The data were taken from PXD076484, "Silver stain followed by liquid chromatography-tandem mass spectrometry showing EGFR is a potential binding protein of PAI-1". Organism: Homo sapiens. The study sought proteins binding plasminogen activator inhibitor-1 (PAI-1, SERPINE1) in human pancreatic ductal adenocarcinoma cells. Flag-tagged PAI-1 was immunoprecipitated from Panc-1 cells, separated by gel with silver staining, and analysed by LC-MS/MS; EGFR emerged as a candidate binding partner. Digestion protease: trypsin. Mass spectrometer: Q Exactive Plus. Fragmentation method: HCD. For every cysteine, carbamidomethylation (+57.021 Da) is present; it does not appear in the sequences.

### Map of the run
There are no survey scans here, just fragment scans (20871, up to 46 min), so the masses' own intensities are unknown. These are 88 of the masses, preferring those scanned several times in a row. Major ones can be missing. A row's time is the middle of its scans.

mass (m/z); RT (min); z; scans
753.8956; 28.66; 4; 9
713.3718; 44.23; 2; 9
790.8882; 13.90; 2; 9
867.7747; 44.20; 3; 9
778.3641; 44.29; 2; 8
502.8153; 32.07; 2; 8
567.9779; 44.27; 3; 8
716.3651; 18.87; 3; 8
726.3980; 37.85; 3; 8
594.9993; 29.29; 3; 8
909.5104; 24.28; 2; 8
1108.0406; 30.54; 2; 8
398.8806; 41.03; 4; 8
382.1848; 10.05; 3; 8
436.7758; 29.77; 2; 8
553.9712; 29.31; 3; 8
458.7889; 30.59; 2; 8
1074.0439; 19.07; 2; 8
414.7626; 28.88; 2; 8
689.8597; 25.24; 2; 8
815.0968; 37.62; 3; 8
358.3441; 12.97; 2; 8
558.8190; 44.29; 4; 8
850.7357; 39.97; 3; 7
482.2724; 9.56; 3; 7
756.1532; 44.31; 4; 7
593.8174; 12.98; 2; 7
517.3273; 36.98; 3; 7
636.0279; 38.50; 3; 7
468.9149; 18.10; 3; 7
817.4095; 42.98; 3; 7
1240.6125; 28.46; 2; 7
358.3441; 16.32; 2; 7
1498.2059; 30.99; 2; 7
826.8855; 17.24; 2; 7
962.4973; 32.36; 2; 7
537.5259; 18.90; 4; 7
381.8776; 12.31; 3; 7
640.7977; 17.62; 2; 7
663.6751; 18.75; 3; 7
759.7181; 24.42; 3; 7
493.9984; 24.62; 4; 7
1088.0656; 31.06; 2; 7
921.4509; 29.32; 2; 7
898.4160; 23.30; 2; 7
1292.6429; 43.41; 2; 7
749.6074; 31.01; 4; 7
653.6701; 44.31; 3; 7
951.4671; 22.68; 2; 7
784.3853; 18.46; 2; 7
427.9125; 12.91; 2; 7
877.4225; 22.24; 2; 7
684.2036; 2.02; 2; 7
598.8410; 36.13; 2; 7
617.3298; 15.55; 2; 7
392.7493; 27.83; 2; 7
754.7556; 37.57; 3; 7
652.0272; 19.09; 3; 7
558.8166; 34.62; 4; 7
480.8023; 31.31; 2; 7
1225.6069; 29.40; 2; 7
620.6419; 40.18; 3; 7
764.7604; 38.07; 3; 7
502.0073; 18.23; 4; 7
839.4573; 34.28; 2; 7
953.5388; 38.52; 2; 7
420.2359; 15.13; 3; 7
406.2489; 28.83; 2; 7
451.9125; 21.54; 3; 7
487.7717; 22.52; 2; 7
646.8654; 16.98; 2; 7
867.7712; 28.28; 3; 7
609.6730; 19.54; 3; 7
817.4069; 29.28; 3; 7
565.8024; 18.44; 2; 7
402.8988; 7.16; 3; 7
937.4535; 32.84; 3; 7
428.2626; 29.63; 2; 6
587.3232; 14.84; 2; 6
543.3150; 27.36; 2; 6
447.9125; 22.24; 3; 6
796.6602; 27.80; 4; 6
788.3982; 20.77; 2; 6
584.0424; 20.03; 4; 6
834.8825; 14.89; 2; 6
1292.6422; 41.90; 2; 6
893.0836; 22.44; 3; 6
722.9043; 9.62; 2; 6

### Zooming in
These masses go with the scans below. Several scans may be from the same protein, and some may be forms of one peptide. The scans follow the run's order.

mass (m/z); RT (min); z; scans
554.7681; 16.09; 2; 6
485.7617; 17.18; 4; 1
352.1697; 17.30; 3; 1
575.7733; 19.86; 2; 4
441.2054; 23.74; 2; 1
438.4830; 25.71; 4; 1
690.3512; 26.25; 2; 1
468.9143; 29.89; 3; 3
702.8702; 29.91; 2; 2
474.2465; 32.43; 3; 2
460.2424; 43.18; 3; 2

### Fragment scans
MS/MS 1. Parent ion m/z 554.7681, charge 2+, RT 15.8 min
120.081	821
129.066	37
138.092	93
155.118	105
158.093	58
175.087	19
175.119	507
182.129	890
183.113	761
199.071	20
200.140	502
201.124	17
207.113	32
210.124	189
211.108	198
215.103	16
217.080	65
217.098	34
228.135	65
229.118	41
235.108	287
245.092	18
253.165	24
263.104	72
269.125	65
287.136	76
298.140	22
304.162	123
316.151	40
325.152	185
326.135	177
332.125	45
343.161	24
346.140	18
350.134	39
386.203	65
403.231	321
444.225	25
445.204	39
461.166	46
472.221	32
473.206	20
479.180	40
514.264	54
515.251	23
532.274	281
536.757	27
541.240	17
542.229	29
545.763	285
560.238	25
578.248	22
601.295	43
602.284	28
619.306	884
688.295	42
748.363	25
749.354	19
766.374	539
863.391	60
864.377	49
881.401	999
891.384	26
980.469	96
Rank 1: QVDFSEVER (99%)
From: Plasminogen activator inhibitor 1 (SERPINE1, P05121)
Peak labels:
| m/z | ion |
|---|---|
| 120.081 | F immonium |
| 158.093 | y1-NH3 |
| 175.119 | y1 |
| 199.071 | int(SE-H2O) |
| 200.140 | a2 |
| 201.124 | int(EV-CO) |
| 207.113 | int(FS-CO) |
| 210.124 | b2-H2O |
| 211.108 | b2-NH3 |
| 215.103 | int(VD) |
| 217.080 | int(SE) |
| 217.098 | int(FS-H2O) |
| 228.135 | b2 |
| 229.118 | int(EV) |
| 235.108 | int(FS) |
| 263.104 | int(DF) |
| 287.136 | y2-NH3 |
| 298.140 | int(SEV-H2O) |
| 304.162 | y2 |
| 316.151 | int(SEV) |
| 325.152 | b3-H2O |
| 326.135 | b3-NH3 |
| 332.125 | int(DFS-H2O) |
| 343.161 | b3 |
| 350.134 | int(DFS) |
| 386.203 | y3-NH3 |
| 403.231 | y3 |
| 472.221 | b4-H2O |
| 473.206 | b4-NH3 |
| 479.180 | int(DFSE) |
| 514.264 | y4-H2O |
| 515.251 | y4-NH3 |
| 532.274 | y4 |
| 545.763 | precursor-H2O^2 |
| 560.238 | b5-NH3 |
| 601.295 | y5-H2O |
| 602.284 | y5-NH3 |
| 619.306 | y5 |
| 688.295 | b6-H2O |
| 748.363 | y6-H2O |
| 749.354 | y6-NH3 |
| 766.374 | y6 |
| 863.391 | y7-H2O |
| 864.377 | y7-NH3 |
| 881.401 | y7 |
| 980.469 | y8 |

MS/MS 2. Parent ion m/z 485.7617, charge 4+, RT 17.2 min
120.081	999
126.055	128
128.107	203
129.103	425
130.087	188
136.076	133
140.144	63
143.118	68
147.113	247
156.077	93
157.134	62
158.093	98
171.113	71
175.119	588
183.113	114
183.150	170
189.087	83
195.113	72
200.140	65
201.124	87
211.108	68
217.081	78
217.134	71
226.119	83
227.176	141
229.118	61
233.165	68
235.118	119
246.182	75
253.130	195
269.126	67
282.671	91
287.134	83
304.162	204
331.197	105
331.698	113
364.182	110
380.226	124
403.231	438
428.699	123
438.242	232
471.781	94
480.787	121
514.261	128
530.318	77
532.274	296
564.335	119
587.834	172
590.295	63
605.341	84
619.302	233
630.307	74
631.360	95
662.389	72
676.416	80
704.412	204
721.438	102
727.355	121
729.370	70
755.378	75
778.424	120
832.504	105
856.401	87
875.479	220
Relative to scan 1, this peptide measures about 831.50 Da heavier. Shared peaks include scan 1's y1, y2, y3, y4 and y5.
Rank 1: LFRSTVKQVDFSEVER (99%)
From: Plasminogen activator inhibitor 1 (SERPINE1, P05121)
Peak labels:
| m/z | ion |
|---|---|
| 120.081 | F immonium |
| 158.093 | y1-NH3 |
| 175.119 | y1 |
| 183.113 | int(TV-H2O) |
| 189.087 | int(ST) |
| 201.124 | int(TV) |
| 211.108 | int(EV-H2O) |
| 217.081 | int(SE) |
| 229.118 | int(EV) |
| 233.165 | a2 |
| 287.134 | y2-NH3 |
| 304.162 | y2 |
| 403.231 | y3 |
| 471.781 | b8-H2O^2 |
| 480.787 | b8^2 |
| 514.261 | y4-H2O |
| 530.318 | b9^2 |
| 532.274 | y4 |
| 587.834 | b10^2 |
| 605.341 | b5 |
| 619.302 | y5 |
| 676.416 | a6 |
| 704.412 | b6 |
| 832.504 | b7 |

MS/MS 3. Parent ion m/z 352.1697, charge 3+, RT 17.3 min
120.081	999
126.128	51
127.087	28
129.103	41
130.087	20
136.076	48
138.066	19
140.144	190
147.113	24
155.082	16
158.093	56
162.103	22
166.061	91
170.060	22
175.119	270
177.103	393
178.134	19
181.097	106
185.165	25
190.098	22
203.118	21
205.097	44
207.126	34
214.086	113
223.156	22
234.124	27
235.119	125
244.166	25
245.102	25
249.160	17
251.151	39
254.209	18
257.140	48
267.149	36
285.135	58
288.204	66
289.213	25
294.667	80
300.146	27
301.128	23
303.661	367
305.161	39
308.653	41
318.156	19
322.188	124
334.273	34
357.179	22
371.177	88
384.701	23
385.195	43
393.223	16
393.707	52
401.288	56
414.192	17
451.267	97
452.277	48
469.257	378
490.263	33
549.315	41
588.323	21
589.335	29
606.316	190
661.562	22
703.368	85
Rank 1: GFM(ox)PHFFR (99%)
From: Plasminogen activator inhibitor 1 (SERPINE1, P05121)
Peak labels:
| m/z | ion |
|---|---|
| 120.081 | F immonium |
| 158.093 | y1-NH3 |
| 175.119 | y1 |
| 177.103 | a2 |
| 205.097 | b2 |
| 207.126 | int(PH-CO) |
| 235.119 | int(PH) |
| 257.140 | int(HF-CO) |
| 285.135 | int(HF) |
| 303.661 | y4^2 |
| 305.161 | y2-NH3 |
| 322.188 | y2 |
| 469.257 | y3 |
| 606.316 | y4 |
| 703.368 | y5 |

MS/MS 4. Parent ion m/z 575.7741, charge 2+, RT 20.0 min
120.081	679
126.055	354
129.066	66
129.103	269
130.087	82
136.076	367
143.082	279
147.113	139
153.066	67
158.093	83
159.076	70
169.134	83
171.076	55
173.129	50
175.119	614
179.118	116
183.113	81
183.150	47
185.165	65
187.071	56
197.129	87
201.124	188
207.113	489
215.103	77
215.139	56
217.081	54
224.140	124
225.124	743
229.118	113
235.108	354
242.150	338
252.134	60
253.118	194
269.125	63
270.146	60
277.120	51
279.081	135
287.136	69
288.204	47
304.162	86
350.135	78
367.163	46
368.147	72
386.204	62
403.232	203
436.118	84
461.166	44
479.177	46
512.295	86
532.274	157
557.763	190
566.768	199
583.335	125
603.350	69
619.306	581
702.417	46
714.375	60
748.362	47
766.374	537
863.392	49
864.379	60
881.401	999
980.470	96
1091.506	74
Relative to scan 1, this peptide measures about 42.01 Da heavier. Recurring here: that scan's y1, y2, y3, y4, y5, y6, y7 and y8. Moved by the same mass: that scan's b2 to 270.146.
Rank 1: (ac)-QVDFSEVER (60%)
From: Plasminogen activator inhibitor 1 (SERPINE1, P05121), if the peptide is right
Peak labels:
| m/z | ion |
|---|---|
| 120.081 | F immonium |
| 143.082 | a1 |
| 158.093 | y1-NH3 |
| 171.076 | b1 |
| 175.119 | y1 |
| 201.124 | int(EV-CO) |
| 207.113 | int(FS-CO) |
| 215.103 | int(VD) |
| 217.081 | int(SE) |
| 229.118 | int(EV) |
| 235.108 | int(FS) |
| 242.150 | a2 |
| 252.134 | b2-H2O |
| 253.118 | b2-NH3 |
| 270.146 | b2 |
| 287.136 | y2-NH3 |
| 304.162 | y2 |
| 350.135 | int(DFS) |
| 367.163 | b3-H2O |
| 368.147 | b3-NH3 |
| 386.204 | y3-NH3 |
| 403.232 | y3 |
| 479.177 | int(DFSE) |
| 532.274 | y4 |
| 566.768 | precursor-H2O^2 |
| 619.306 | y5 |
| 748.362 | y6-H2O |
| 766.374 | y6 |
| 863.392 | y7-H2O |
| 864.379 | y7-NH3 |
| 881.401 | y7 |
| 980.470 | y8 |

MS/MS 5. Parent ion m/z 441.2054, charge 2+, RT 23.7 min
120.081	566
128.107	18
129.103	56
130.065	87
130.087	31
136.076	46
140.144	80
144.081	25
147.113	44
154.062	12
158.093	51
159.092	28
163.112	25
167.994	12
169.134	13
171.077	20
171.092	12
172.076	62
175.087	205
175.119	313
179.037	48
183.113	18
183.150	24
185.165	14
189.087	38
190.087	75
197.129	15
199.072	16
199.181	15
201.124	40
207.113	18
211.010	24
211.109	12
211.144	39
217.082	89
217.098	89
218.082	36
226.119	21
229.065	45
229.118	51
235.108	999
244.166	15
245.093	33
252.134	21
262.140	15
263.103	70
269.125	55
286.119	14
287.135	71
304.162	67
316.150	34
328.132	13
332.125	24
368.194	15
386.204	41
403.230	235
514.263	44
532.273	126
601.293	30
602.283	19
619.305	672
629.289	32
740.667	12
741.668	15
Relative to scan 1, this peptide measures about 227.13 Da lighter. Recurring here: that scan's y1, y2, y3, y4 and y5.
Rank 1: DFSEVER (99%)
From: Plasminogen activator inhibitor 1 (SERPINE1, P05121)
Peak labels:
| m/z | ion |
|---|---|
| 120.081 | F immonium |
| 158.093 | y1-NH3 |
| 175.119 | y1 |
| 189.087 | int(SE-CO) |
| 199.072 | int(SE-H2O) |
| 201.124 | int(EV-CO) |
| 211.109 | int(EV-H2O) |
| 217.082 | int(SE) |
| 229.118 | int(EV) |
| 235.108 | a2 |
| 245.093 | b2-H2O |
| 263.103 | b2 |
| 287.135 | y2-NH3 |
| 304.162 | y2 |
| 316.150 | int(SEV) |
| 332.125 | b3-H2O |
| 386.204 | y3-NH3 |
| 403.230 | y3 |
| 514.263 | y4-H2O |
| 532.273 | y4 |
| 601.293 | y5-H2O |
| 602.283 | y5-NH3 |
| 619.305 | y5 |

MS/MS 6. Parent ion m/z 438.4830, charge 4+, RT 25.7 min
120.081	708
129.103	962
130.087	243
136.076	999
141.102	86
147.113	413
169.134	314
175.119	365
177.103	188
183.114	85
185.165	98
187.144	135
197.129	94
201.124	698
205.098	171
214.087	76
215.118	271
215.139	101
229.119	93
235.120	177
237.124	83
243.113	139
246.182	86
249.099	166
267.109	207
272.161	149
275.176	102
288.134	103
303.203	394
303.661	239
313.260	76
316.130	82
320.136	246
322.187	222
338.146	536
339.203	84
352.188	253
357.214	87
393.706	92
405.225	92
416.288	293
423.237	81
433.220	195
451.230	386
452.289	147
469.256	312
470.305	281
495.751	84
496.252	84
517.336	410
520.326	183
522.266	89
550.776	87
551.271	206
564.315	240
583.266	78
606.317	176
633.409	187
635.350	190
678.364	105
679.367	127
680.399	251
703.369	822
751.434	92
Against scan 3, the neutral mass is about 696.42 Da heavier. The peaks in common include that scan's y1, y2, y3, y4, y4^2 and y5.
Rank 1: DLKLVQGFM(ox)PHFFR (99%)
From: Plasminogen activator inhibitor 1 (SERPINE1, P05121)
Peak labels:
| m/z | ion |
|---|---|
| 120.081 | F immonium |
| 175.119 | y1 |
| 201.124 | a2 |
| 229.119 | b2 |
| 303.661 | y4^2 |
| 322.187 | y2 |
| 339.203 | b3-H2O |
| 352.188 | y5^2 |
| 357.214 | b3 |
| 452.289 | b4-H2O |
| 469.256 | y3 |
| 583.266 | y9-NH3^2 |
| 606.317 | y4 |
| 680.399 | b6-NH3 |
| 703.369 | y5 |
Apparently also in the isolation window: EHALLAYTLGVK [z=3] - y1 147.113, y2 246.182, b2 267.109, y3 303.203, b3 338.146, y4 416.288, b4 451.230, y5 517.336, b5 564.315, b6 635.350, y7 751.434

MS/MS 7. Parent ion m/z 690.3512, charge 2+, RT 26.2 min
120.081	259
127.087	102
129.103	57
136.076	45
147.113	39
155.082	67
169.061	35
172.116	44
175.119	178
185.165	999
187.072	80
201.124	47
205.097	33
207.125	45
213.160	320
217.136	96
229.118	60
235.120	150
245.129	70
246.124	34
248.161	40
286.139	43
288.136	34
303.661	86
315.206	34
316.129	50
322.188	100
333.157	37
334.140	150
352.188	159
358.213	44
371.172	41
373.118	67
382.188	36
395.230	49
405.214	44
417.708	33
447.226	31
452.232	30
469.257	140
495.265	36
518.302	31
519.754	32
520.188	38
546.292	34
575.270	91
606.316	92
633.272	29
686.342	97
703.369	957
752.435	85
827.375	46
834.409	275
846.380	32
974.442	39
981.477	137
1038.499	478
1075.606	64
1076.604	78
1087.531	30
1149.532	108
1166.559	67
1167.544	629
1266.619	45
Relative to scan 3, this peptide measures about 325.20 Da heavier. The peaks in common include scan 3's y1, y2, y3, y4 and y5.
Rank 1: LVQ(deam)GFMPHFFR (99%)
From: Plasminogen activator inhibitor 1 (SERPINE1, P05121)
Peak labels:
| m/z | ion |
|---|---|
| 120.081 | F immonium |
| 175.119 | y1 |
| 185.165 | a2 |
| 187.072 | int(Q(deam)G) |
| 201.124 | int(VQ(deam)-CO) |
| 205.097 | int(GF) |
| 207.125 | int(PH-CO) |
| 213.160 | b2 |
| 229.118 | int(VQ(deam)) |
| 235.120 | int(PH) |
| 286.139 | int(VQ(deam)G) |
| 322.188 | y2 |
| 334.140 | int(Q(deam)GF) |
| 352.188 | y5^2 |
| 382.188 | int(PHF) |
| 417.708 | y6^2 |
| 452.232 | y3-NH3 |
| 469.257 | y3 |
| 518.302 | a5 |
| 519.754 | y8^2 |
| 546.292 | b5 |
| 606.316 | y4 |
| 686.342 | y5-NH3 |
| 703.369 | y5 |
| 834.409 | y6 |
| 981.477 | y7 |
| 1038.499 | y8 |
| 1167.544 | y9 |
| 1266.619 | y10 |

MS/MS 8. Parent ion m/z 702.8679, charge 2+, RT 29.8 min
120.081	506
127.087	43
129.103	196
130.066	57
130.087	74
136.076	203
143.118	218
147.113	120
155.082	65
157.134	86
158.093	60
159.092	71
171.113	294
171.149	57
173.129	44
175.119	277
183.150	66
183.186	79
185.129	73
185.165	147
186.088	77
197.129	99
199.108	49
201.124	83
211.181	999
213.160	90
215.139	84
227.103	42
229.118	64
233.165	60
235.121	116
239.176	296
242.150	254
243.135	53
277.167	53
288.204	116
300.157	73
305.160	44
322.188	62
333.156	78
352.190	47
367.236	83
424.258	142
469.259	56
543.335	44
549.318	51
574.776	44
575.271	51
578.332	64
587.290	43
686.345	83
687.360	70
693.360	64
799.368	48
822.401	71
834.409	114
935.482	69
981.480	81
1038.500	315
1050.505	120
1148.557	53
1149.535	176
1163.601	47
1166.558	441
Compared with scan 7, the neutral mass is about 25.03 Da heavier. Recurring here: scan 7's y1, y2, y3, y5^2, y6, y7 and y8.
Rank 1: (+26)-LVQGFMPHFFR (85%)
From: Plasminogen activator inhibitor 1 (SERPINE1, P05121)
Peak labels:
| m/z | ion |
|---|---|
| 120.081 | F immonium |
| 158.093 | y1-NH3 |
| 175.119 | y1 |
| 186.088 | int(QG) |
| 211.181 | a2 |
| 235.121 | int(PH) |
| 239.176 | b2 |
| 305.160 | y2-NH3 |
| 322.188 | y2 |
| 333.156 | int(QGF) |
| 352.190 | y5^2 |
| 367.236 | b3 |
| 424.258 | b4 |
| 469.259 | y3 |
| 575.271 | y9-NH3^2 |
| 686.345 | y5-NH3 |
| 834.409 | y6 |
| 981.480 | y7 |
| 1038.500 | y8 |
| 1149.535 | y9-NH3 |
| 1166.558 | y9 |

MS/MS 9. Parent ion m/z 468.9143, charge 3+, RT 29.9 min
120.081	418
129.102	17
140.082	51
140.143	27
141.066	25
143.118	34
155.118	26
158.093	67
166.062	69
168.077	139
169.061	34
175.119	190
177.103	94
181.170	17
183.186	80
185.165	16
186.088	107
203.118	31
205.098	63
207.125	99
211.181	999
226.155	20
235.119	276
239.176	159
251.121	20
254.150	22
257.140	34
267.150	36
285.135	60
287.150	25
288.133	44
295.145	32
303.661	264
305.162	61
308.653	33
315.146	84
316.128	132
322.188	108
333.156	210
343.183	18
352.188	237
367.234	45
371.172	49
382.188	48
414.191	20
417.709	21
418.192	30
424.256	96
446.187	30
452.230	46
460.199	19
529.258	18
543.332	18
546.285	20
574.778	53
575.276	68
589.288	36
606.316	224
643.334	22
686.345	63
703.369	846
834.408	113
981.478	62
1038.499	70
Same neutral mass as scan 8, at another charge and at about the same time. Shared peaks include scan 8's b3, b4, y1, y2, y5^2, y6, y7 and y8.
Rank 1: (+26)-LVQGFMPHFFR (90%)
From: Plasminogen activator inhibitor 1 (SERPINE1, P05121)
Peak labels:
| m/z | ion |
|---|---|
| 120.081 | F immonium |
| 158.093 | y1-NH3 |
| 175.119 | y1 |
| 177.103 | int(GF-CO) |
| 186.088 | int(QG) |
| 205.098 | int(GF) |
| 207.125 | int(PH-CO) |
| 211.181 | a2 |
| 235.119 | int(PH) |
| 239.176 | b2 |
| 257.140 | int(HF-CO) |
| 285.135 | int(HF) |
| 295.145 | y4-NH3^2 |
| 303.661 | y4^2 |
| 305.162 | y2-NH3 |
| 322.188 | y2 |
| 333.156 | int(QGF) |
| 352.188 | y5^2 |
| 367.234 | b3 |
| 382.188 | int(PHF) |
| 417.709 | y6^2 |
| 424.256 | b4 |
| 452.230 | y3-NH3 |
| 529.258 | int(PHFF) |
| 589.288 | y4-NH3 |
| 606.316 | y4 |
| 686.345 | y5-NH3 |
| 703.369 | y5 |
| 834.408 | y6 |
| 981.478 | y7 |
| 1038.499 | y8 |

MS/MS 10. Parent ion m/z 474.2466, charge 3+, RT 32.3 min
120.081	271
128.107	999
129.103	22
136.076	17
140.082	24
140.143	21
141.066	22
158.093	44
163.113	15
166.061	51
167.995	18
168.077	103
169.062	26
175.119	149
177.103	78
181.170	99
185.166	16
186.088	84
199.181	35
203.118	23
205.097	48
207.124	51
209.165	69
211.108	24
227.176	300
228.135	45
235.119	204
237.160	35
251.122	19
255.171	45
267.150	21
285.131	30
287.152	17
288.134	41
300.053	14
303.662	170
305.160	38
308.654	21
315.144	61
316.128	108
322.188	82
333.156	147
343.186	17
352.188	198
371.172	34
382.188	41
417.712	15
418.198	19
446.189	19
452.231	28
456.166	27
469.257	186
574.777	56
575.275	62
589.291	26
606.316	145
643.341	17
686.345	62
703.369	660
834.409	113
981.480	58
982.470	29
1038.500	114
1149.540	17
Compared with scan 8, this peptide measures about 16.00 Da heavier. The peaks in common include scan 8's y1, y2, y3, y5^2, y6, y7 and y8. Shifted by that mass: scan 8's b2 to 255.171.
Rank 1: (ac)-LVQGFMPHFFR (85%)
From: Plasminogen activator inhibitor 1 (SERPINE1, P05121)
Peak labels:
| m/z | ion |
|---|---|
| 120.081 | F immonium |
| 128.107 | a1 |
| 158.093 | y1-NH3 |
| 175.119 | y1 |
| 177.103 | int(GF-CO) |
| 186.088 | int(QG) |
| 205.097 | int(GF) |
| 207.124 | int(PH-CO) |
| 227.176 | a2 |
| 228.135 | int(VQ) |
| 235.119 | int(PH) |
| 237.160 | b2-H2O |
| 255.171 | b2 |
| 303.662 | y4^2 |
| 305.160 | y2-NH3 |
| 322.188 | y2 |
| 333.156 | int(QGF) |
| 352.188 | y5^2 |
| 382.188 | int(PHF) |
| 417.712 | y6^2 |
| 452.231 | y3-NH3 |
| 469.257 | y3 |
| 575.275 | y9-NH3^2 |
| 589.291 | y4-NH3 |
| 606.316 | y4 |
| 686.345 | y5-NH3 |
| 703.369 | y5 |
| 834.409 | y6 |
| 981.480 | y7 |
| 1038.500 | y8 |
| 1149.540 | y9-NH3 |

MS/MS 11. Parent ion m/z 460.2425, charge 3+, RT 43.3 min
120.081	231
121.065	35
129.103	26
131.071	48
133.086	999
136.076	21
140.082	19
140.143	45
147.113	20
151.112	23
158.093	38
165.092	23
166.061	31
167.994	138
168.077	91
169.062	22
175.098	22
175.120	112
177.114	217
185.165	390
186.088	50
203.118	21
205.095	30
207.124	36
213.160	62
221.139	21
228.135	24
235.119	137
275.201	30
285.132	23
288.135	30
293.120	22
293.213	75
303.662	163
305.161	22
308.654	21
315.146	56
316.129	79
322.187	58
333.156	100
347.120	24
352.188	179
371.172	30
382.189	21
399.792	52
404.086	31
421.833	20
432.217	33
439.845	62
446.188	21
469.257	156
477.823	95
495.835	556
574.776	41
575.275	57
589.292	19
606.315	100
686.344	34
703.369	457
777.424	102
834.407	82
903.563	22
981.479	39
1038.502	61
Compared with scan 7, the neutral mass is about 0.98 Da lighter. The peaks in common include that scan's y2, y3, y4, y5, y5^2, y6, y7 and y8.
Rank 1: LVQGFMPHFFR (99%)
From: Plasminogen activator inhibitor 1 (SERPINE1, P05121)
Peak labels:
| m/z | ion |
|---|---|
| 120.081 | F immonium |
| 158.093 | y1-NH3 |
| 175.120 | y1 |
| 185.165 | a2 |
| 213.160 | b2 |
| 303.662 | y4^2 |
| 305.161 | y2-NH3 |
| 322.187 | y2 |
| 333.156 | int(QGF) |
| 352.188 | y5^2 |
| 382.189 | int(PHF) |
| 469.257 | y3 |
| 575.275 | y9-NH3^2 |
| 589.292 | y4-NH3 |
| 606.315 | y4 |
| 686.344 | y5-NH3 |
| 703.369 | y5 |
| 834.407 | y6 |
| 981.479 | y7 |
| 1038.502 | y8 |

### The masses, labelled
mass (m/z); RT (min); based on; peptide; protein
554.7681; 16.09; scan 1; QVDFSEVER; SERPINE1
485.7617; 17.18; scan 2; LFRSTVKQVDFSEVER; SERPINE1
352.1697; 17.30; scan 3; GFM(ox)PHFFR; SERPINE1
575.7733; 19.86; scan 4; (ac)-QVDFSEVER (uncertain); SERPINE1, if the peptide is right
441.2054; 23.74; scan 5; DFSEVER; SERPINE1
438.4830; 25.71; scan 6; DLKLVQGFM(ox)PHFFR; SERPINE1
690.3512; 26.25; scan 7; LVQ(deam)GFMPHFFR; SERPINE1
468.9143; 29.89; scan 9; (+26)-LVQGFMPHFFR; SERPINE1
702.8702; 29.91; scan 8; (+26)-LVQGFMPHFFR; SERPINE1
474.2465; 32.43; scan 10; (ac)-LVQGFMPHFFR; SERPINE1
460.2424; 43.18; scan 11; LVQGFMPHFFR; SERPINE1

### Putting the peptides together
- Scans 1, 2, 3, 5, 6, 7, 8, 9, 10 and 11: 6 peptides of Plasminogen activator inhibitor 1 (SERPINE1, P05121). These scans cover residues 125-154 of its 402 residues. Scan 4 may belong here too.